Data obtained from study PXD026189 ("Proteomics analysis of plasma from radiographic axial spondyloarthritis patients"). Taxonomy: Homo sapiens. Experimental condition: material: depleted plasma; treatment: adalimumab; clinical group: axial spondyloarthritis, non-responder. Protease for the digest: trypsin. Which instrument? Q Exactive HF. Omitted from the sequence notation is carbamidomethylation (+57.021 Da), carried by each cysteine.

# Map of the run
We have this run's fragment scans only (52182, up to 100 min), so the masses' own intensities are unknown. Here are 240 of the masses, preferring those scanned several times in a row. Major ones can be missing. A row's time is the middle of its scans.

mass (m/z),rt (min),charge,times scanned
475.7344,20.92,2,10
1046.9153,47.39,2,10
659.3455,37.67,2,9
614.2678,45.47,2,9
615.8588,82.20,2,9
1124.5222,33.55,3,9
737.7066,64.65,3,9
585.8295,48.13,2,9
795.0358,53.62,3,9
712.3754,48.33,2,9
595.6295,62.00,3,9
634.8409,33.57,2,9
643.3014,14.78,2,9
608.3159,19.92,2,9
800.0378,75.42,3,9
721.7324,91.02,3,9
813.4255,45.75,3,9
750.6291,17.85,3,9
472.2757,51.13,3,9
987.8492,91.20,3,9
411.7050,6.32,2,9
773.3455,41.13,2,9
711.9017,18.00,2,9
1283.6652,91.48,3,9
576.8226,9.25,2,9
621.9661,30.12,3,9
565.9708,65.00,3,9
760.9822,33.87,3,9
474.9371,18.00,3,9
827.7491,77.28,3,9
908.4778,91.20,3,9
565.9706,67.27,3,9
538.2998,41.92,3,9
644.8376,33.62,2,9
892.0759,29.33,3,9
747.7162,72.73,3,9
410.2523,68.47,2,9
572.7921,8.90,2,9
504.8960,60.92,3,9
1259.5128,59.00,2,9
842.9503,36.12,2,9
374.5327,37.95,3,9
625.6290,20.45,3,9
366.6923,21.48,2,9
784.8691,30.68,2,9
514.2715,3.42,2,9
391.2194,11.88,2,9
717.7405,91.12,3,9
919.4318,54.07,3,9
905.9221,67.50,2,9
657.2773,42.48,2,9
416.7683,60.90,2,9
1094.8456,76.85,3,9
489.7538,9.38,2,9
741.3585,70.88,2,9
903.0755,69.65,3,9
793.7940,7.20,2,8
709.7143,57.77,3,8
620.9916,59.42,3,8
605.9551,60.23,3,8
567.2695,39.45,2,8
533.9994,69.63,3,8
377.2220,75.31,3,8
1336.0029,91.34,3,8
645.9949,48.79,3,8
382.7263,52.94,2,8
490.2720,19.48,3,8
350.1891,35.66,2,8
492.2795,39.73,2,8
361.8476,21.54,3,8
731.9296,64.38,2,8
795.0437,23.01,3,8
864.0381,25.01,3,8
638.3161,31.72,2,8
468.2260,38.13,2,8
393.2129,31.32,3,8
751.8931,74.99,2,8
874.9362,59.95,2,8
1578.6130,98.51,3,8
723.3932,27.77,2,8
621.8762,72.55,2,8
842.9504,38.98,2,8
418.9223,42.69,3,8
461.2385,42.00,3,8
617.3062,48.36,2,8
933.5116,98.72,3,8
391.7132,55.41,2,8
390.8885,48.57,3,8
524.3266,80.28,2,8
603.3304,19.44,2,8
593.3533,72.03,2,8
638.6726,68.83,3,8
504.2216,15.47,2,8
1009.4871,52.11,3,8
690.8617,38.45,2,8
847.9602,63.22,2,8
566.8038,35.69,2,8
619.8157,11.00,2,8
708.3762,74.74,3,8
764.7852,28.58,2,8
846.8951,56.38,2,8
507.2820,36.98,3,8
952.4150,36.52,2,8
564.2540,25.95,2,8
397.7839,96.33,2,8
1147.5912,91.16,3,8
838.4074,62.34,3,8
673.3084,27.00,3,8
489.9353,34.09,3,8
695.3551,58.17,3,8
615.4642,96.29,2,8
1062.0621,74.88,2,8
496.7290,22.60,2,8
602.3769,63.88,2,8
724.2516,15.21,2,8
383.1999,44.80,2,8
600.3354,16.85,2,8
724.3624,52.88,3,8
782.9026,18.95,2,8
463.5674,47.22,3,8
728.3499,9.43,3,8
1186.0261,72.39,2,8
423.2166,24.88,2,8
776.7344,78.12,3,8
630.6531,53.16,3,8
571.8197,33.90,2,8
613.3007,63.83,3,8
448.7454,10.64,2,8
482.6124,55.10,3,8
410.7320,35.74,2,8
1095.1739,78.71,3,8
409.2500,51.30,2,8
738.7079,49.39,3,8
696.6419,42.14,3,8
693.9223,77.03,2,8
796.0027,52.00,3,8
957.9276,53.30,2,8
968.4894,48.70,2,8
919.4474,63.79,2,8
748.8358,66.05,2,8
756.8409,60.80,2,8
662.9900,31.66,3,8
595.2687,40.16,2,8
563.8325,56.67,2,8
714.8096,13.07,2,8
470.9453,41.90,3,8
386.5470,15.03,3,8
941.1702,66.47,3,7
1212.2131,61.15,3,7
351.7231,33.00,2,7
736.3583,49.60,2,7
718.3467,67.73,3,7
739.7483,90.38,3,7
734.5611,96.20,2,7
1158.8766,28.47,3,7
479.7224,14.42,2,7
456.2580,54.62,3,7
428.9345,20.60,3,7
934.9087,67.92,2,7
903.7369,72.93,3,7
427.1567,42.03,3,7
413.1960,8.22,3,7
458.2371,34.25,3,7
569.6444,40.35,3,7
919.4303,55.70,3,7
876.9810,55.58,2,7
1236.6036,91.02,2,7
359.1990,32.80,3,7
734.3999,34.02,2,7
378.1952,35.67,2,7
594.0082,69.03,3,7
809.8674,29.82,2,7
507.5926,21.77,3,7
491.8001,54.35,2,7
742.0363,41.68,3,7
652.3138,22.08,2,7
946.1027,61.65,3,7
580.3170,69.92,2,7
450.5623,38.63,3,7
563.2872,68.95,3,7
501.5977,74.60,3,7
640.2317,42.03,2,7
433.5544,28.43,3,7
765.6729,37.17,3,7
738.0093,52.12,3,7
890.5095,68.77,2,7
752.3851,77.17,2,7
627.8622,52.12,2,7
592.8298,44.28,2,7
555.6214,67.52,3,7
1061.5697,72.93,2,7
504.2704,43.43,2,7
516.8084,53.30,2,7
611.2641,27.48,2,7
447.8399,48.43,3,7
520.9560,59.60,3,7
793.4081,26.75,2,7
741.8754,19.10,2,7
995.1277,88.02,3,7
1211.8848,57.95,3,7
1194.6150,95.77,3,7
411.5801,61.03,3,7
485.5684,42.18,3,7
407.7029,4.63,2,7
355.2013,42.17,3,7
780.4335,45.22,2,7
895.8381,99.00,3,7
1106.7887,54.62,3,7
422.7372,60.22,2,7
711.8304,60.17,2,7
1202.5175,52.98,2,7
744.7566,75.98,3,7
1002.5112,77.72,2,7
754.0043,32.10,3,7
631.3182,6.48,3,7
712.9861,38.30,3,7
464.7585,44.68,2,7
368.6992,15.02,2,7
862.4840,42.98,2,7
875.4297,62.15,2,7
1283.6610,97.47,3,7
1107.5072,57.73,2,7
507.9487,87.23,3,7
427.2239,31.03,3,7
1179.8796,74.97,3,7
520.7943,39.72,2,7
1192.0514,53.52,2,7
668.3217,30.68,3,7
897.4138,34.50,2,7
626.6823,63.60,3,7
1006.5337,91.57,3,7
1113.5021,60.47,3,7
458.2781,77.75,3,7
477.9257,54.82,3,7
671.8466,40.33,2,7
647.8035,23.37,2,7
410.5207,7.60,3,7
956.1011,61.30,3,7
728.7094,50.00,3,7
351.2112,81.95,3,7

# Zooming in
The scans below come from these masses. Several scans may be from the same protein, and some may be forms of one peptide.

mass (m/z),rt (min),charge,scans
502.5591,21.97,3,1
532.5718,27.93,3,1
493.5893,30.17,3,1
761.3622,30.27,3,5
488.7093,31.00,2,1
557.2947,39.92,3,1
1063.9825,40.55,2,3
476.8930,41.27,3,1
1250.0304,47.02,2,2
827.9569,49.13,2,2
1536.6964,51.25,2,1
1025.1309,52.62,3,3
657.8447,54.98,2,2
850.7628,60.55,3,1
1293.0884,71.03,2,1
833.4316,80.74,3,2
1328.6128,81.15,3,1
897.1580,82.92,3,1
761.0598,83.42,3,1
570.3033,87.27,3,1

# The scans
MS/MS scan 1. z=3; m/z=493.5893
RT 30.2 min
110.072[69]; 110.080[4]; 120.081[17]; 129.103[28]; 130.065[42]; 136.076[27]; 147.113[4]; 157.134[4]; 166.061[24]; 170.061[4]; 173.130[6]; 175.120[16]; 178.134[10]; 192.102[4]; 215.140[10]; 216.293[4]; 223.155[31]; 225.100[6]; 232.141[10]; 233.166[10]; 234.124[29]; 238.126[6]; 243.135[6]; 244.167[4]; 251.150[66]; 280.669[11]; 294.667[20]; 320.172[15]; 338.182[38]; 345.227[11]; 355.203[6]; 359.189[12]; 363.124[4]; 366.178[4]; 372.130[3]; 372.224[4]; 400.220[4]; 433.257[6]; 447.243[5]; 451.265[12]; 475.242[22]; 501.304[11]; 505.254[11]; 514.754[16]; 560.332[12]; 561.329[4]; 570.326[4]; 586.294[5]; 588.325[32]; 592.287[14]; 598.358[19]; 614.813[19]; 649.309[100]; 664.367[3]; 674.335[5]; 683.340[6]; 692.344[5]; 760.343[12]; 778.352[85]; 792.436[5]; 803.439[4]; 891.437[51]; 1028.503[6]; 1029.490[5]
Fragment assignments: y1 +R = 175.120; y2 +G = 232.141; y3 +L = 345.227; y4 +C = 505.254; y5 +S = 592.287; y6 +G = 649.309; y7 +E = 778.352; y8 +L = 891.437; y9 +H = 1028.503; y9 2+ = 514.754; y11 2+ +SL = 614.813; y12 2+ +H = 683.340; b2 +LH = 251.150; b3 +S = 338.182; b4 +L = 451.265; b5 +H = 588.325; b5 2+ = 294.667; y7-H2O = 760.343; y12-H2O 2+ = 674.335; b3-H2O = 320.172; b4-H2O = 433.257; b5-H2O = 570.326; a2 = 223.155; a5 = 560.332; int(LE-CO) = 215.140; int(HS) = 225.100; int(LE) = 243.135; int(HSLH) = 475.242; immonium H = 110.072
Best hit: LHSLHLEGSCLGR, probability 99%

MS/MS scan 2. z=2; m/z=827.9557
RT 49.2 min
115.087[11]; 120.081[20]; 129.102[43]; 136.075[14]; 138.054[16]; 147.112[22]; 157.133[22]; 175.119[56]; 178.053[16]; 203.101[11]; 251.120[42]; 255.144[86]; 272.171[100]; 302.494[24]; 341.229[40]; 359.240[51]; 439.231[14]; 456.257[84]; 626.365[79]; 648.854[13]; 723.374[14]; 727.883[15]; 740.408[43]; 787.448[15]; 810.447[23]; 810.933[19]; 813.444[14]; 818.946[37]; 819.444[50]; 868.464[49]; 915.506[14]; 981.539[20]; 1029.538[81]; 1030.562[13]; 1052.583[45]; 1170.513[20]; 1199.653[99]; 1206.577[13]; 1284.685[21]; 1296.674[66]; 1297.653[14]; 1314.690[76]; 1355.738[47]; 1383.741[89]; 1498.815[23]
Fragment assignments: y1 +R = 175.119; y2 +P = 272.171; y6 = 626.365; y7 +N = 740.408; y8 +Q = 868.464; y9 +L = 981.539; y10 +A = 1052.583; y11 +F = 1199.653; y12 +D = 1314.690; b3 +ALR = 341.229; b4 +D = 456.257; b7 +FAL = 787.448; b8 +Q = 915.506; b9 +N = 1029.538; b12 +PSA = 1284.685; b13 +V = 1383.741; y2-NH3 = 255.144; y7-NH3 = 723.374; y12-H2O = 1296.674; y12-NH3 = 1297.653; b4-NH3 = 439.231; a2 = 157.133; a13 = 1355.738; prec-H2O 2+ = 818.946; prec-NH3 2+ = 819.444; immonium F = 120.081
Best hit: ALRDFALQNPSAVPR, probability 99%

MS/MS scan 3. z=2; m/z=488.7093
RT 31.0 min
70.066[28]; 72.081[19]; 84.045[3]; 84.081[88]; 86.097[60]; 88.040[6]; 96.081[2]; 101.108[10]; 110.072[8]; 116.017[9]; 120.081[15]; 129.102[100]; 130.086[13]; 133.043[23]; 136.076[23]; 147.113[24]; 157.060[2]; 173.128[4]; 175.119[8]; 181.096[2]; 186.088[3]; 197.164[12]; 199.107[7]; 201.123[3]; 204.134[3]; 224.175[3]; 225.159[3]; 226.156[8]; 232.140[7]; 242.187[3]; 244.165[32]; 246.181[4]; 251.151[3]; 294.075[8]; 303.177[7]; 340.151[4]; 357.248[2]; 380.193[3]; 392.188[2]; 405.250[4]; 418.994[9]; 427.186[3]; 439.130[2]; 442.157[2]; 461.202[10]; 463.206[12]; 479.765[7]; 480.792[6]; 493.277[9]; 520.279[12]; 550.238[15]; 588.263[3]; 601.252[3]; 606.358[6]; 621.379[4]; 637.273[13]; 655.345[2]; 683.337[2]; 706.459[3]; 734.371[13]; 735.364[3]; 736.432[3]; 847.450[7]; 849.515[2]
Fragment assignments: y2 +CD = 294.075; b2 +KL = 242.187; b3 +Y = 405.250; b4 +D = 520.279; b5 +Y = 683.337; y3-H2O = 439.130; b2-H2O = 224.175; b2-NH3 = 225.159; a1 = 101.108; a5 = 655.345; immonium K-NH3 = 84.081; immonium L/I = 86.097; immonium D = 88.040; immonium C(cam) = 133.043; immonium Y = 136.076
Best hit: KLYDYCD, probability 50%; else something unlisted, probability 50%

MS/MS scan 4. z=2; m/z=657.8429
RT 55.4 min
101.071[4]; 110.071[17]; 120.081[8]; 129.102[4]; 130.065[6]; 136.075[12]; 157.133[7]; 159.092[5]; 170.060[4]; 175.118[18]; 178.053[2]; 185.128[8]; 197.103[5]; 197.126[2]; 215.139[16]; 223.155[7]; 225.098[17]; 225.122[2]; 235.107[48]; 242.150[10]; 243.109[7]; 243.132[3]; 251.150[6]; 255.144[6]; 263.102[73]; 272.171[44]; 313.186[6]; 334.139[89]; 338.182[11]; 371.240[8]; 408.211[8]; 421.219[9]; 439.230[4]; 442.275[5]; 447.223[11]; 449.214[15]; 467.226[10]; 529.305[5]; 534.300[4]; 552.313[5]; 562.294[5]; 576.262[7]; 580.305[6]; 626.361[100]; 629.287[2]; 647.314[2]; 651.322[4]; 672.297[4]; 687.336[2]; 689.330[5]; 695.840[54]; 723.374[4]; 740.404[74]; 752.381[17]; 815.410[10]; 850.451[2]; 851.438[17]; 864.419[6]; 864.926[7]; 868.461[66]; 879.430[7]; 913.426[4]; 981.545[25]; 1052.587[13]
Relative to scan 2, the neutral mass is about 340.23 Da lighter. Recurring here: scan 2's y1, y2, y6, y7, y8, y9 and y10. Moved by the same mass: scan 2's b7 to 447.223 (b4 here).
Fragment assignments: y1 +R = 175.118; y2 +P = 272.171; y3 +V = 371.240; y4 +A = 442.275; y5 +S = 529.305; y6 +P = 626.361; y7 +N = 740.404; y8 +Q = 868.461; y9 +L = 981.545; y10 +A = 1052.587; b2 +DF = 263.102; b3 +A = 334.139; b4 +L = 447.223; b6 +QN = 689.330; y2-NH3 = 255.144; y7-NH3 = 723.374; y8-H2O = 850.451; y8-NH3 = 851.438; b6-NH3 = 672.297; a2 = 235.107; int(AL-CO) = 157.133; int(AL) = 185.128; int(VP) = 197.126; int(LQ) = 242.150; int(QN) = 243.109; int(ALQ) = 313.186; immonium Q = 101.071; immonium F = 120.081
Best hit: DFALQNPSAVPR, probability 99%

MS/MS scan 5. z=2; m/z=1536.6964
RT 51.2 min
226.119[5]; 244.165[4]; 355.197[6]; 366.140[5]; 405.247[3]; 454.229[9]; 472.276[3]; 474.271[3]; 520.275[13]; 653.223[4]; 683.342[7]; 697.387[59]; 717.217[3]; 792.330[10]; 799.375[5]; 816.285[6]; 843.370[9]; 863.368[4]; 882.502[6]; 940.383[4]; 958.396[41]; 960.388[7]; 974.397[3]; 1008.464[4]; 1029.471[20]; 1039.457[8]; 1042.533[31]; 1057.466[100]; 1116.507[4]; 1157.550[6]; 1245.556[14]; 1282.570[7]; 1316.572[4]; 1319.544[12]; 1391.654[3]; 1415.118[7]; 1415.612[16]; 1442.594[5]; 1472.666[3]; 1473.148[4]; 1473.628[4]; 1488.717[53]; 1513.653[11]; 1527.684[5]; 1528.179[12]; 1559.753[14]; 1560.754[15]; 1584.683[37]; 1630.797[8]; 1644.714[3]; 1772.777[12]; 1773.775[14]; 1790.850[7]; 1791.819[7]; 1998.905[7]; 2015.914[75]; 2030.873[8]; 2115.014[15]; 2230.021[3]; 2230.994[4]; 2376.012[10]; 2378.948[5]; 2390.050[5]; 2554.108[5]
Fragment assignments: y2 +PK = 244.165; y4 +VE = 472.276; y6 +PQ = 697.387; y8 +GK = 882.502; y9 +C = 1042.533; y10 +D = 1157.550; y12 +SF = 1391.654; y13 +P = 1488.717; y14 +A = 1559.753; y15 +A = 1630.797; y18 +PQC = 2015.914; y18 2+ = 1008.464; y19 +V = 2115.014; y20 +D = 2230.021; y21 +C = 2390.050; y25 2+ = 1472.666; b3 +KLY = 405.247; b4 +D = 520.275; b5 +Y = 683.342; b6 +C = 843.370; b7 +D = 958.396; b8 +V = 1057.466; b10 +PQ = 1282.570; b11 +C = 1442.594; b12 +A = 1513.653; b13 +A = 1584.683; b17 = 2030.873; b20 +CGK = 2376.012; b24 2+ = 1415.118; y3-H2O = 355.197; y16-NH3 = 1773.775; y18-NH3 = 1998.905; b7-H2O = 940.383; b8-H2O = 1039.457; a8 = 1029.471; prec-H2O 2+ = 1527.684; prec-NH3 2+ = 1528.179; int(PQ) = 226.119; int(PQVE) = 454.229; b24 2+ isotope = 1415.612; y14 isotope = 1560.754
Best hit: KLYDYCDVPQCAAPSFDCGKPQVEPK, probability 99%

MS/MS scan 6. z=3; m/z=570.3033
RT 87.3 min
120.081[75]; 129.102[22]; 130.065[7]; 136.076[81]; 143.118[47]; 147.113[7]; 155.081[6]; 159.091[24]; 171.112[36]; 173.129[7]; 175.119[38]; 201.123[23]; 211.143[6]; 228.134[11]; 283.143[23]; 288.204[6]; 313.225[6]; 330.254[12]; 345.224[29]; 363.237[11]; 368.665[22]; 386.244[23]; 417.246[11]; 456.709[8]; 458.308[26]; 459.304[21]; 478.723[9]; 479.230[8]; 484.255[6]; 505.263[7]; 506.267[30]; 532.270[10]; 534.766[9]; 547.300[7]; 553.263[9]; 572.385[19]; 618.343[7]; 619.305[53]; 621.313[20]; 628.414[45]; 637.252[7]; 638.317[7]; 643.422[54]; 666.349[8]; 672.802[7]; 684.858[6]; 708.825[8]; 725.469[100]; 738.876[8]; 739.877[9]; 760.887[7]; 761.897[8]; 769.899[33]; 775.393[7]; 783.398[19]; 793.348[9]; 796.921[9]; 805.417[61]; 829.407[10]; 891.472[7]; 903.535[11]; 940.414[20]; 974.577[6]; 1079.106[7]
Fragment assignments: y1 +R = 175.119; y2 +L = 288.204; y3 +G = 345.224; y4 +L = 458.308; y6 +GL = 628.414; y7 +P = 725.469; y7 2+ = 363.237; y14 2+ = 769.899; y15 2+ +A = 805.417; b2 +VA = 171.112; b3 +G = 228.134; y11-H2O 2+ = 619.305; y14-H2O 2+ = 760.887; a2 = 143.118; int(PG) = 155.081; immonium F = 120.081
Best hit: VAGLLEDTFPGLLGLR with a calcium ion in place of two protons (+37.947 Da) (unlocalised), probability 90%

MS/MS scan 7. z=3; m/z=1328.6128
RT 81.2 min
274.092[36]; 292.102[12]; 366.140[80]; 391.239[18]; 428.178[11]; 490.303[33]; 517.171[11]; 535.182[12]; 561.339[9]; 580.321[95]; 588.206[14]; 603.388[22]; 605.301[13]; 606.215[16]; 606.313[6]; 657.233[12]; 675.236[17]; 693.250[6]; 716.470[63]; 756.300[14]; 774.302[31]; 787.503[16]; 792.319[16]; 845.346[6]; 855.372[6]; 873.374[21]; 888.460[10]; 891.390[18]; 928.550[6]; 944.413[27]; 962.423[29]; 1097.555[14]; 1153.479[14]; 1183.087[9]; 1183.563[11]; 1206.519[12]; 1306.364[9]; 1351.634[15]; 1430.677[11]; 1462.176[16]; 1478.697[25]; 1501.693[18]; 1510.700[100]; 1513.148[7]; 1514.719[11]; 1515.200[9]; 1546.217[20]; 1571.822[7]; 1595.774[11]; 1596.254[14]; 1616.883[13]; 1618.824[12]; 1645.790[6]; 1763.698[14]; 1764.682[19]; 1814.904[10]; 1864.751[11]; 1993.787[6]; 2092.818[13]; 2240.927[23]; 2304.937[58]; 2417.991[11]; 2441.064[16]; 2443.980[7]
Fragment assignments: y5 = 580.321; y15 = 1763.698; y16 +T = 1864.751; y17 +E = 1993.787; y20 +PDV = 2304.937; y21 +L = 2417.991; y26 2+ = 1462.176; y27 2+ +P = 1510.700; y28 2+ +A = 1546.217; y29 2+ +V = 1595.774; b5 = 535.182; b6 +A = 606.215; b7 +S = 693.250; b8 +V = 792.319; b9 +V = 891.390; b10 +A = 962.423; y20-CH4SO = 2240.927; y27-CH4SO 2+ = 1478.697; y27-H2O 2+ = 1501.693; b5-H2O = 517.171; b6-H2O = 588.206; b7-H2O = 675.236; b8-H2O = 774.302; b9-H2O = 873.374; b10-H2O = 944.413; int(PPPVV) = 490.303; int(PPPVVL) = 603.388
Best hit: CSGTEASVVAPPPVVLLPDVETPSEEDCM(+15.99)FGN(+0.98)GKGYR with an M+2 precursor, probability 90%

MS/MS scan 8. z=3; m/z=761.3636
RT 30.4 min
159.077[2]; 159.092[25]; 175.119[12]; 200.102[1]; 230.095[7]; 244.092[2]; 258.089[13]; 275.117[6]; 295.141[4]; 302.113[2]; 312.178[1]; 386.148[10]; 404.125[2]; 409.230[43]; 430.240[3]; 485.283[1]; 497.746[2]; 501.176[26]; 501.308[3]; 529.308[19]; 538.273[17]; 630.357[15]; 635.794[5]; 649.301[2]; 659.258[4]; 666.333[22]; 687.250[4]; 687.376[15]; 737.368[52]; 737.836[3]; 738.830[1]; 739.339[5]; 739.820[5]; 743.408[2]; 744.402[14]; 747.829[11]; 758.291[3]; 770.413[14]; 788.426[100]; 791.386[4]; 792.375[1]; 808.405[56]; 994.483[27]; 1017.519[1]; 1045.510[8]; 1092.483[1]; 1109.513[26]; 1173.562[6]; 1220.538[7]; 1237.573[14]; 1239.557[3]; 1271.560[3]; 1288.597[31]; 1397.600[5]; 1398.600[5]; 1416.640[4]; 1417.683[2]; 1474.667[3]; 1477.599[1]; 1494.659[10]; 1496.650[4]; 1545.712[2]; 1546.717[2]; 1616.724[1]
Fragment assignments: y1 +R = 175.119; y2 +H = 312.178; y3 +P = 409.230; y4 +E = 538.273; y5 +Q = 666.333; y6 +A = 737.368; y7 +A = 808.405; y8 +W = 994.483; y8 2+ = 497.746; y9 +D = 1109.513; y10 +Q = 1237.573; y11 +C = 1397.600; y12 +P = 1494.659; y12 2+ = 747.829; b4 = 430.240; b5 +V = 529.308; b6 +T = 630.357; b7 +G = 687.376; b8 +T = 788.426; b10 +PC = 1045.510; b11 +Q = 1173.562; b12 +D = 1288.597; b13 +W = 1474.667; b13 2+ = 737.836; b14 +A = 1545.712; y5-NH3 = 649.301; y7-NH3 = 791.386; y9-NH3 = 1092.483; y10-NH3 = 1220.538; y12-H2O 2+ = 738.830; b8-H2O = 770.413; b12-NH3 = 1271.560; b12-H2O 2+ = 635.794; a10 = 1017.519; int(TG) = 159.077; int(AQ) = 200.102; int(PC-CO) = 230.095; int(QD) = 244.092; int(PC) = 258.089; int(DW) = 302.113; int(PCQ) = 386.148; int(CQD) = 404.125; int(PCQD) = 501.176; int(PCQDW) = 687.250; int(PCQDWA) = 758.291; immonium W = 159.092; y11 isotope = 1398.600; b14 isotope = 1546.717
Best hit: RATTVTGTPCQDWAAQEPHR, probability 99%

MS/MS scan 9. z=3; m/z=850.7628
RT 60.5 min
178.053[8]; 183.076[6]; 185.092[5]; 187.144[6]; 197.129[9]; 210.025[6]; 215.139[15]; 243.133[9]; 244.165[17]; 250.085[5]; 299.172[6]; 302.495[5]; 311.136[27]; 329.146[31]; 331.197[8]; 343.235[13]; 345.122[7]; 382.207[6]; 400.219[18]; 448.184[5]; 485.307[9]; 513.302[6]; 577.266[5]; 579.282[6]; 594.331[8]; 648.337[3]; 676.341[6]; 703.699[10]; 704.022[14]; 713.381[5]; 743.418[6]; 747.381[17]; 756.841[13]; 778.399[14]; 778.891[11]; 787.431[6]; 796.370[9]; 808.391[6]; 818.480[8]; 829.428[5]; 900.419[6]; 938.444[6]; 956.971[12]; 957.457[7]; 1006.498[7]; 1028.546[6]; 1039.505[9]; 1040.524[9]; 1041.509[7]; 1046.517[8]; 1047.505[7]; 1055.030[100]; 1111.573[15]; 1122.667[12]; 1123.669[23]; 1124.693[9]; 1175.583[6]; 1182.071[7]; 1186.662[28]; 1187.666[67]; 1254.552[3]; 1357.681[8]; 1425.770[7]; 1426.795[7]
Fragment assignments: y12 2+ = 778.399; y14 2+ +EN(+0.98) = 900.419; y15 2+ +I = 956.971; y16 2+ +V = 1006.498; y17 2+ +P = 1055.030; y18 2+ +L = 1111.573; y19 2+ +Q = 1175.583; b3 +EAQ = 329.146; b17 2+ = 1046.517; b2-H2O = 183.076; b3-H2O = 311.136
Best hit: EAQLPVIEN(+0.98)KVCNRYEFLNGR, probability 55%; else EAQLPVIENKVCN(+0.98)RYEFLNGR, probability 20%; else EAQLPVIENKVCNRYEFLN(+0.98)GR, probability 10%; else something unlisted, probability 15%

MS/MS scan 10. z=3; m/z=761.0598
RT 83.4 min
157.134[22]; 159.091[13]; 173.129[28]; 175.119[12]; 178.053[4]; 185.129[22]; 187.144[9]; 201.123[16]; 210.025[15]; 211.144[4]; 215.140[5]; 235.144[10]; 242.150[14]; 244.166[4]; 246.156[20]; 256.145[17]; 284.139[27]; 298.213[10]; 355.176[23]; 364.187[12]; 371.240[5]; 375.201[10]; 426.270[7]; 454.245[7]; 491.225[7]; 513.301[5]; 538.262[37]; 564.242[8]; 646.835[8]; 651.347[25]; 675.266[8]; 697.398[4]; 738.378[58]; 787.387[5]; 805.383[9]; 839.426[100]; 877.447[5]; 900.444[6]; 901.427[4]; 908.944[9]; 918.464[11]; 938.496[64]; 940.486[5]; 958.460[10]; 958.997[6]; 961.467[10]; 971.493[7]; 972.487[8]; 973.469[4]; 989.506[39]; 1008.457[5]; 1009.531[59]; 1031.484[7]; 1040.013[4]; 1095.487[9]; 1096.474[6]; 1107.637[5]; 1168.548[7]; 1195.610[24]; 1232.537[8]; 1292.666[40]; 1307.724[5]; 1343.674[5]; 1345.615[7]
Fragment assignments: y1 +R = 175.119; y2 +A = 246.156; y3 +E = 375.201; y4 +Y = 538.262; y5 +L = 651.347; y6 +S = 738.378; y7 +T = 839.426; y8 +V = 938.496; y9 +A = 1009.531; y10 +W = 1195.610; y11 +P = 1292.666; y11 2+ = 646.835; b2 +AI = 185.129; b3 +L = 298.213; b4 +Q = 426.270; b5 +S = 513.301; b9 = 918.464; b10 +A = 989.506; b13 +PWA = 1343.674; y19-H2O 2+ = 1040.013; b10-H2O = 971.493; b10-NH3 = 972.487; a2 = 157.134; int(VT-CO) = 173.129; int(VT) = 201.123; int(LQ) = 242.150; int(PW-CO) = 256.145; int(PW) = 284.139; int(APW) = 355.176; int(SLY) = 364.187; int(PWAV) = 454.245; immonium W = 159.091
Best hit: AILQSGSFNAPWAVTSLYEAR, probability 99%

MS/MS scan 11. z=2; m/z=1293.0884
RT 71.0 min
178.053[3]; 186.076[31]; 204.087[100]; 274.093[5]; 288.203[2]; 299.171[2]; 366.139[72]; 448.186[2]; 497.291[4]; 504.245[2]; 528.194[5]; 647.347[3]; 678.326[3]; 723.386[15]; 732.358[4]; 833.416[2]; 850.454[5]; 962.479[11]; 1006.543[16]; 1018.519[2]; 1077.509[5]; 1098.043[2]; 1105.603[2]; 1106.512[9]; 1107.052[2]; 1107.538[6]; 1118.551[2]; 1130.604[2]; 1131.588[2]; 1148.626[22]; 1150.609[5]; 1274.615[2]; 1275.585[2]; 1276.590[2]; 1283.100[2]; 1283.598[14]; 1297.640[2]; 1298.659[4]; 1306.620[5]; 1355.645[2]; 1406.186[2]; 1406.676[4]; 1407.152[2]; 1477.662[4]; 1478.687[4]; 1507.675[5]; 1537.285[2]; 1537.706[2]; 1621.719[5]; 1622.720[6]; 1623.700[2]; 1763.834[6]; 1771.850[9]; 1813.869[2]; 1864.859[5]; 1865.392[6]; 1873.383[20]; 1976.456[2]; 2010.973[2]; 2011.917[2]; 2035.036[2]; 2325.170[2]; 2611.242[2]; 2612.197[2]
Fragment assignments: y5 = 678.326; y7 +QR = 962.479; y8 +D = 1077.509; y11 +WVD = 1477.662; b9 = 1106.512; b13 = 1621.719; prec-H2O 2+ = 1283.100; prec-NH3 2+ = 1283.598; b13 isotope = 1622.720
Best hit: ESILFHYTDWVDDQRPENYR with an M+2 precursor, probability 55%; else something unlisted, probability 45%

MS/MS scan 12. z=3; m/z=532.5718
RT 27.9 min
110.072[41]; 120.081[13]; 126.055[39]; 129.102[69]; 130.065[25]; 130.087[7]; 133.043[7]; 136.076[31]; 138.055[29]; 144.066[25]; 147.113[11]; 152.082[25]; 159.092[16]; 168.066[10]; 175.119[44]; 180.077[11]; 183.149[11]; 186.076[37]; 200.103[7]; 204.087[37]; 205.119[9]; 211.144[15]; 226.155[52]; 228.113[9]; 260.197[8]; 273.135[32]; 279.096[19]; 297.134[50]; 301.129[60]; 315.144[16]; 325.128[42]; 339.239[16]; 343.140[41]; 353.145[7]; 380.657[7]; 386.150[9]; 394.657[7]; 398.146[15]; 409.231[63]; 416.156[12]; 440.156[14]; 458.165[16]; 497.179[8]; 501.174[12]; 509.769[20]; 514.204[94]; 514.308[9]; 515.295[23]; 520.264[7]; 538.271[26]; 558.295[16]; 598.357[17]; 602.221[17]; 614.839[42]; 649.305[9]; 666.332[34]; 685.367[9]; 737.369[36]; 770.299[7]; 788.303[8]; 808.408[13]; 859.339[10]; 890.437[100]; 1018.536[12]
Relative to scan 8, the neutral mass is about 686.38 Da lighter. Shared peaks include scan 8's y1, y3, y4, y5, y6 and y7. Shifted by that mass: scan 8's b12 to 602.221 (b5 here), b13 to 788.303 (b6 here), b14 to 859.339 (b7 here).
Fragment assignments: y1 +R = 175.119; y3 +PH = 409.231; y3 2+ = 205.119; y4 +E = 538.271; y5 +Q = 666.332; y6 +A = 737.369; y7 +A = 808.408; b5 = 602.221; b6 +W = 788.303; b7 +A = 859.339; y4-H2O = 520.264; y5-NH3 = 649.305; b6-H2O = 770.299; int(PCQ) = 386.150; int(PCQD) = 501.174; immonium H = 110.072; immonium C(cam) = 133.043; immonium W = 159.092
Best hit: TPCQDWAAQEPHR, probability 99%

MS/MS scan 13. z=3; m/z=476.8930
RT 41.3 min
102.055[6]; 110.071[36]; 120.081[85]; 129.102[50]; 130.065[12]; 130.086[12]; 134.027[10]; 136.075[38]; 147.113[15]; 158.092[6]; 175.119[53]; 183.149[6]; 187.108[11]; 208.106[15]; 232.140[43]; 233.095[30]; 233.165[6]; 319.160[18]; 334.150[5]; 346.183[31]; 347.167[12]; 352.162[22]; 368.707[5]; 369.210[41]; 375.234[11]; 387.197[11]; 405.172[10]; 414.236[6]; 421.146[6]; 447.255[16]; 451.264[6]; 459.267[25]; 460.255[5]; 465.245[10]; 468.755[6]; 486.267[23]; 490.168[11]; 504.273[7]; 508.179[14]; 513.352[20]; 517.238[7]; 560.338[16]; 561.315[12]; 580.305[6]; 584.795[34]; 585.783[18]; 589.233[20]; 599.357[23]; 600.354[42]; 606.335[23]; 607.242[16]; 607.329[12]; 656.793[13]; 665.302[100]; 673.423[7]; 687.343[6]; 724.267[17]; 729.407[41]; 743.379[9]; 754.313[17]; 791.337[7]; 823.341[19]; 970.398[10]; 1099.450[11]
Fragment assignments: y1 +R = 175.119; y2 +G = 232.140; y3 +N = 346.183; y4 +L = 459.267; y5 +F = 606.335; y10 2+ = 665.302; b6 = 823.341; y1-NH3 = 158.092; y10-NH3 2+ = 656.793; immonium E = 102.055; immonium F = 120.081; immonium Y = 136.075
Best hit: VCN(+0.98)RYEFLNGR, probability 90%

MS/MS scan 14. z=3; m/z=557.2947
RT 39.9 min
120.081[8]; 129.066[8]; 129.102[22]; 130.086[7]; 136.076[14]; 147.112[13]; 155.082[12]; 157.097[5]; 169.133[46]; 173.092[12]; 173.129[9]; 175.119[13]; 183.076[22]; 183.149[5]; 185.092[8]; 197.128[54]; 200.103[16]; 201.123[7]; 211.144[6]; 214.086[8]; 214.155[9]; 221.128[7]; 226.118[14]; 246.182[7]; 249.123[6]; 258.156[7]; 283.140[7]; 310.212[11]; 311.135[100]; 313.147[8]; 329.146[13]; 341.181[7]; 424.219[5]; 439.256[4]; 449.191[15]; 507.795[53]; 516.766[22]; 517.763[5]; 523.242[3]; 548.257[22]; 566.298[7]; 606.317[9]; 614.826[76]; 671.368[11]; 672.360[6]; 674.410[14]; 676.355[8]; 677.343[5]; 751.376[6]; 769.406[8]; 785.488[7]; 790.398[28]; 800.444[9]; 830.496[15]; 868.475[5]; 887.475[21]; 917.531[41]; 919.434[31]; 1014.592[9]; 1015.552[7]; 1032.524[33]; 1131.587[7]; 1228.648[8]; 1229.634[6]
Fragment assignments: y1 +R = 175.119; y3 +CN = 449.191; y4 +V = 548.257; y5 +K = 676.355; y6 +N = 790.398; y7 +E = 919.434; y8 +I = 1032.524; y8 2+ = 516.766; y9 +V = 1131.587; y9 2+ = 566.298; y10 +P = 1228.648; y10 2+ = 614.826; y11 2+ +L = 671.368; b3 +EAQ = 329.146; y10-NH3 2+ = 606.317; b2-H2O = 183.076; b3-H2O = 311.135; b4-H2O = 424.219; a2 = 173.092; int(PV-CO) = 169.133; int(LP-CO) = 183.149; int(PV) = 197.128; int(AQ) = 200.103; int(LP) = 211.144; int(LPV) = 310.212; int(PVIE) = 439.256
Best hit: EAQLPVIENKVCNR, probability 99%

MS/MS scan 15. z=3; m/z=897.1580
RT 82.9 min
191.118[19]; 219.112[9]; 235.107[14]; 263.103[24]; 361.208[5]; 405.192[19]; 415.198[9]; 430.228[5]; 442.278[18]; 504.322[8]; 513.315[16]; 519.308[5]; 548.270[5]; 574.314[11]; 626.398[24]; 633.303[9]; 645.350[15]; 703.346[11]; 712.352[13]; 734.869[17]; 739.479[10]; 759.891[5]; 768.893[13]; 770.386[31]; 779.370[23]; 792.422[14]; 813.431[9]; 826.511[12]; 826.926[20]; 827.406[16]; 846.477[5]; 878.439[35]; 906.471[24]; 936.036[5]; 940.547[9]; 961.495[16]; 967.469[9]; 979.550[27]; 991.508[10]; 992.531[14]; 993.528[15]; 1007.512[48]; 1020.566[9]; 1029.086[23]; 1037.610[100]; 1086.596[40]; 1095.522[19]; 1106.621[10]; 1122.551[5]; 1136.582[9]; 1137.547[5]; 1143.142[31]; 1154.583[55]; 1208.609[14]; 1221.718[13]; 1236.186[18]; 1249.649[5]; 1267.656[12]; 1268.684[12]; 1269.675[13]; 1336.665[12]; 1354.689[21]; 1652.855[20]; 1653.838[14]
Fragment assignments: y4 = 442.278; y5 +A = 513.315; y6 +L = 626.398; y7 +L = 739.479; y8 +S = 826.511; y9 +N = 940.547; y10 +P = 1037.610; y10 2+ = 519.308; y12 +AL = 1221.718; y17 2+ = 936.036; y18 2+ +S = 979.550; y19 2+ +V = 1029.086; y20 2+ +D = 1086.596; y21 2+ +L = 1143.142; y22 2+ +W = 1236.186; b2 +AF = 219.112; b3 +W = 405.192; b5 +LD = 633.303; b12 2+ = 734.869; b13 2+ +A = 770.386; b14 +L = 1652.855; b14 2+ = 826.926; b10-H2O = 1208.609; b23-NH3 2+ = 1249.649; a2 = 191.118; int(WLD) = 415.198
Best hit: AFWLDVSHNRLEALPNSLLAPLGR, probability 99%
Looks chimeric with: LKHELTDEELQSLFTNFANVVDK, 3+, precursor 897.46. Ions: y3 = 361.208; y7 = 792.422; y8 = 906.471; y9 = 1007.512; y10 = 1154.583; b11 = 1336.665

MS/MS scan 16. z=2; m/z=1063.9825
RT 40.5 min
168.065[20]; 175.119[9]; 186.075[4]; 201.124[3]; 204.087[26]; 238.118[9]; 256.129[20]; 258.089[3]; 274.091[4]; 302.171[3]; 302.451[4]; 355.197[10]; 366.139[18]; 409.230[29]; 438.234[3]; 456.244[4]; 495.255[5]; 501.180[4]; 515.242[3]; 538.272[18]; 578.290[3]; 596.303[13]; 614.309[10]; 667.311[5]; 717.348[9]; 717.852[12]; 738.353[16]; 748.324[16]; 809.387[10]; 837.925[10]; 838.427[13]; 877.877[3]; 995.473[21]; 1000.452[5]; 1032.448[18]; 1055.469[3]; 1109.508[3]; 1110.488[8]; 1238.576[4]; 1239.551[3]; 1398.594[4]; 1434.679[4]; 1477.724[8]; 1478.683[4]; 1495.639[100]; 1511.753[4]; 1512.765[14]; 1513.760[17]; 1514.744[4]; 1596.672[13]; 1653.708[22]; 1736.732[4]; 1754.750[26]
Relative to scan 8, this peptide measures about 155.12 Da lighter. The peaks in common include scan 8's y1, y3 and y4.
Fragment assignments: y1 +R = 175.119; y3 +PH = 409.230; y4 +E = 538.272; y5 +Q(+0.98) = 667.311; y6 +A = 738.353; y7 +A = 809.387; y8 +W = 995.473; y9 +D = 1110.488; y11 +CQ = 1398.594; y12 +P = 1495.639; y12 2+ = 748.324; y13 +T = 1596.672; y14 +G = 1653.708; y15 +T = 1754.750; y15 2+ = 877.877; y15-H2O = 1736.732; b3-H2O = 256.129; b4-H2O = 355.197; b5-H2O = 456.244; b7-H2O = 614.309; b10-NH3 = 1000.452; prec-NH3 2+ = 1055.469; int(TV) = 201.124; int(PC) = 258.089; int(TTV) = 302.171; int(PCQD) = 501.180
Best hit: ATTVTGTPCQDWAAQ(+0.98)EPHR, probability 99%

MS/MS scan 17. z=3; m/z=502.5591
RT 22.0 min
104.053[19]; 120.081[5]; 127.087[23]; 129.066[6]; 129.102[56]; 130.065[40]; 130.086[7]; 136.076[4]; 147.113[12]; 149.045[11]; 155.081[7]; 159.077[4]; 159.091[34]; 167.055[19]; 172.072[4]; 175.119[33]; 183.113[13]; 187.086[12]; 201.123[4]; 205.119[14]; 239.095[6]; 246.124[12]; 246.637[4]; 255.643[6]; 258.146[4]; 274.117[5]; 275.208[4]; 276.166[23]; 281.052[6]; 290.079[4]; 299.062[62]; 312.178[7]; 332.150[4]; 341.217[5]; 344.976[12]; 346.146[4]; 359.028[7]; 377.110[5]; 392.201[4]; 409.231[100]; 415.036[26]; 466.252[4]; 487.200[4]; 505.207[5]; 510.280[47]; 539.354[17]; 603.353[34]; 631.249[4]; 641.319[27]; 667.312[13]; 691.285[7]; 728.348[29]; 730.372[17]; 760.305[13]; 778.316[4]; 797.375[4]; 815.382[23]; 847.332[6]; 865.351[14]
Fragment assignments: y1 +R = 175.119; y2 +H = 312.178; y3 +P = 409.231; y3 2+ = 205.119; y4 +T = 510.280; y4 2+ = 255.643; y5 +M = 641.319; y6 +S = 728.348; y7 +S = 815.382; b4 = 505.207; b5 +W = 691.285; b5 2+ = 346.146; b6 +S = 778.316; b7 +S = 865.351; y3-NH3 = 392.201; y4-H2O 2+ = 246.637; y7-H2O = 797.375; b4-H2O = 487.200; b6-H2O = 760.305; b7-H2O = 847.332; int(SW-CO) = 246.124; int(SW) = 274.117; int(CQ(+0.98)) = 290.079; int(CQ(+0.98)S) = 377.110; immonium M = 104.053; immonium W = 159.091
Best hit: KCQ(+0.98)SWSSMTPHR, probability 95%

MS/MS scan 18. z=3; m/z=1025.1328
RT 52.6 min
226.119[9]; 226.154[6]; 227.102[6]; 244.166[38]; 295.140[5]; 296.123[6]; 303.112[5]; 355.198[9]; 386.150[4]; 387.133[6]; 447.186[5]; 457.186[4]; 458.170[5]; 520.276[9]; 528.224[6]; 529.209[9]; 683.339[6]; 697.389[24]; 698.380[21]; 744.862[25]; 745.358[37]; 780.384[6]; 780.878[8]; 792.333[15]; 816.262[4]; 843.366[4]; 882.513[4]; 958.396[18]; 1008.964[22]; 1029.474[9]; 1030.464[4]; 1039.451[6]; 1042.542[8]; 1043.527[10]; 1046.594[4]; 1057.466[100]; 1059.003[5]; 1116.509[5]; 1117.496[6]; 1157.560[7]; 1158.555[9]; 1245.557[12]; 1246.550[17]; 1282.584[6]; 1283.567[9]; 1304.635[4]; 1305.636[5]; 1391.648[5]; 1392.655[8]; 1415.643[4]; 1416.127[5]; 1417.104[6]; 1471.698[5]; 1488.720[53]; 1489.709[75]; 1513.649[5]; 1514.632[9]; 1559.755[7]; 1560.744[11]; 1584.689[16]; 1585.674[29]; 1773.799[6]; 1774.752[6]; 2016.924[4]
Compared with scan 5, the neutral mass is about 1.00 Da heavier. Shared peaks include that scan's y2, y6, y8, y9, y10, y12, y13 and y14. Shifted by that mass, divided by the ion's charge: scan 5's b10 to 1283.567, b12 to 1514.632, b13 to 1585.674, y18 to 2016.924, y18 2+ to 1008.964.
Fragment assignments: y2 +PK = 244.166; y6 = 697.389; y8 +GK = 882.513; y9 +C = 1042.542; y10 +D = 1157.560; y11 +F = 1304.635; y12 +S = 1391.648; y13 +P = 1488.720; y13 2+ = 744.862; y14 +A = 1559.755; y14 2+ = 780.384; y18 = 2016.924; y18 2+ = 1008.964; b4 = 520.276; b5 +Y = 683.339; b6 +C = 843.366; b7 +D = 958.396; b8 +V = 1057.466; b10 +PQ(+0.98) = 1283.567; b12 +CA = 1514.632; b13 +A = 1585.674; y2-H2O = 226.154; y3-H2O = 355.198; y13-NH3 = 1471.698; y16-NH3 = 1773.799; b8-H2O = 1039.451; a8 = 1029.474; int(PQ) = 226.119; int(PQ(+0.98)) = 227.102; int(CAA) = 303.112; int(PQ(+0.98)C) = 387.133; int(PSFD) = 447.186; int(PQ(+0.98)CA) = 458.170; int(PQ(+0.98)CAA) = 529.209; y13 2+ isotope = 745.358; y10 isotope = 1158.555; y11 isotope = 1305.636; y12 isotope = 1392.655
Best hit: KLYDYCDVPQ(+0.98)CAAPSFDCGKPQVEPK, probability 75%; else KLYDYCDVPQCAAPSFDCGKPQVEPK with an M+1 precursor, probability 15%

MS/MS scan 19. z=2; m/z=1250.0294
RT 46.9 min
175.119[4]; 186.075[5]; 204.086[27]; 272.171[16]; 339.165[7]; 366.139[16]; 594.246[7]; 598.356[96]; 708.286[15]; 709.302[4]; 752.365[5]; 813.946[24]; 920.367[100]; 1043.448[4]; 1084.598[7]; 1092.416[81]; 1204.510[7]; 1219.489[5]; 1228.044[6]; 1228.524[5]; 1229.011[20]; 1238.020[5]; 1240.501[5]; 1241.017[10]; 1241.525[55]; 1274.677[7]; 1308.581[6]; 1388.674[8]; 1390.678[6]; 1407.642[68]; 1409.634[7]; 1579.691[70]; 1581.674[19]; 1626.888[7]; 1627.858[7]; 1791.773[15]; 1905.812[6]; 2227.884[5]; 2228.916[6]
Fragment assignments: y1 +R = 175.119; y2 +P = 272.171; y11 = 1308.581; y12 +V = 1407.642; y14 +GD = 1579.691; y16 +PD = 1791.773; y17 +N = 1905.812; b4 = 594.246; b5 +N = 708.286; b7 +PD = 920.367; b9 +GD = 1092.416; b19 = 2227.884; prec-H2O 2+ = 1241.017; prec-NH3 2+ = 1241.525
Best hit: NYCRNPDGDVGGPWCYTTNPR, probability 90%

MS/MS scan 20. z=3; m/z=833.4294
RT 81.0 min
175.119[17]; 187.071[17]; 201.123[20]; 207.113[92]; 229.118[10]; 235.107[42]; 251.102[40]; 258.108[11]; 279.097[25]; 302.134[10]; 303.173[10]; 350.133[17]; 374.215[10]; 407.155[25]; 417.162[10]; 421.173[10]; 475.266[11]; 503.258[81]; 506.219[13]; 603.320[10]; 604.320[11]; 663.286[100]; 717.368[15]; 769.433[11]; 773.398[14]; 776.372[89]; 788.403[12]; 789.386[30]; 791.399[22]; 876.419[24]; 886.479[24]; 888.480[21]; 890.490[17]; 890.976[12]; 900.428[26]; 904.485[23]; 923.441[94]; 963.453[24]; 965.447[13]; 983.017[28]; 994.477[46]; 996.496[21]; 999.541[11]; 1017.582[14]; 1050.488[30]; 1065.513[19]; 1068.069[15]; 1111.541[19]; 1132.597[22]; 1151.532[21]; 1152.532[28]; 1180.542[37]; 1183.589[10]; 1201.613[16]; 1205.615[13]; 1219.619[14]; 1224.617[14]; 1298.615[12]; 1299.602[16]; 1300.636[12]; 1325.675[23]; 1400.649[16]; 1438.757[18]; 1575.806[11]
Fragment assignments: y8 = 996.496; y9 +D = 1111.541; y10 +L = 1224.617; y11 +T = 1325.675; y12 +L = 1438.757; y15 2+ +LEV = 890.490; y17 2+ +GQ = 983.017; y19 2+ +GL = 1068.069; y20 2+ +E = 1132.597; b2 +SF = 235.107; b4 +EG = 421.173; a2 = 207.113
Best hit: SFEGLGQLEVLTLDHNQ(+0.98)LQEVK, probability 35%; else SFEGLGQLEVLTLDHNQLQ(+0.98)EVK, probability 35%; else SFEGLGQLEVLTLDHN(+0.98)QLQEVK, probability 20%; else something unlisted, probability 10%

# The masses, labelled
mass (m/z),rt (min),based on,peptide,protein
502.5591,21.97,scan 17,KCQ(+0.98)SWSSMTPHR,PLG
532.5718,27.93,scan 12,TPCQDWAAQEPHR,PLG
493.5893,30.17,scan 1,LHSLHLEGSCLGR,IGFALS
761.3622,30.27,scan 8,RATTVTGTPCQDWAAQEPHR,PLG
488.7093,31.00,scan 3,KLYDYCD (uncertain),"PLG, if the peptide is right"
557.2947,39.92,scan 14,EAQLPVIENKVCNR,PLG
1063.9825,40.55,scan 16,ATTVTGTPCQDWAAQ(+0.98)EPHR,PLG
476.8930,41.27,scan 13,VCN(+0.98)RYEFLNGR,PLG
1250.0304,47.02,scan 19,NYCRNPDGDVGGPWCYTTNPR,PLG
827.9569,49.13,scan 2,ALRDFALQNPSAVPR,IGFALS
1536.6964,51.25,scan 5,KLYDYCDVPQCAAPSFDCGKPQVEPK,PLG
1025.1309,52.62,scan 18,KLYDYCDVPQ(+0.98)CAAPSFDCGKPQVEPK (uncertain),PLG
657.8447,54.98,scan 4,DFALQNPSAVPR,IGFALS
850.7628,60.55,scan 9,EAQLPVIEN(+0.98)KVCNRYEFLNGR (site uncertain),PLG
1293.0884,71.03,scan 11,ESILFHYTDWVDDQRPENYR with an M+2 precursor (uncertain),"BCHE, if the peptide is right"
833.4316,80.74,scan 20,SFEGLGQLEVLTLDHNQ(+0.98)LQEVK (site uncertain),IGFALS
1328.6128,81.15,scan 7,CSGTEASVVAPPPVVLLPDVETPSEEDCM(+15.99)FGN(+0.98)GKGYR with an M+2 precursor,PLG
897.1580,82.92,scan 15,AFWLDVSHNRLEALPNSLLAPLGR,IGFALS
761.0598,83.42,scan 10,AILQSGSFNAPWAVTSLYEAR,BCHE
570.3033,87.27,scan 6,VAGLLEDTFPGLLGLR with a calcium ion in place of two protons (+37.947 Da) (unlocalised),IGFALS

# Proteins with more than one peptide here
- Scans 1, 2, 4, 6, 15 and 20: 6 peptides of Insulin-like growth factor-binding protein complex acid labile subunit (IGFALS, P35858). These scans cover residues 278-293, 333-354, 388-400, 484-507 and 546-560 of its 605 residues.
- Scans 5, 7, 8, 9, 12, 13, 14, 16, 17, 18 and 19: 10 peptides of Plasminogen (PLG, P00747). These scans cover residues 397-408, 454-490, 493-512, 529-575 and 718-738 of its 810 residues. Scan 3 may belong here too.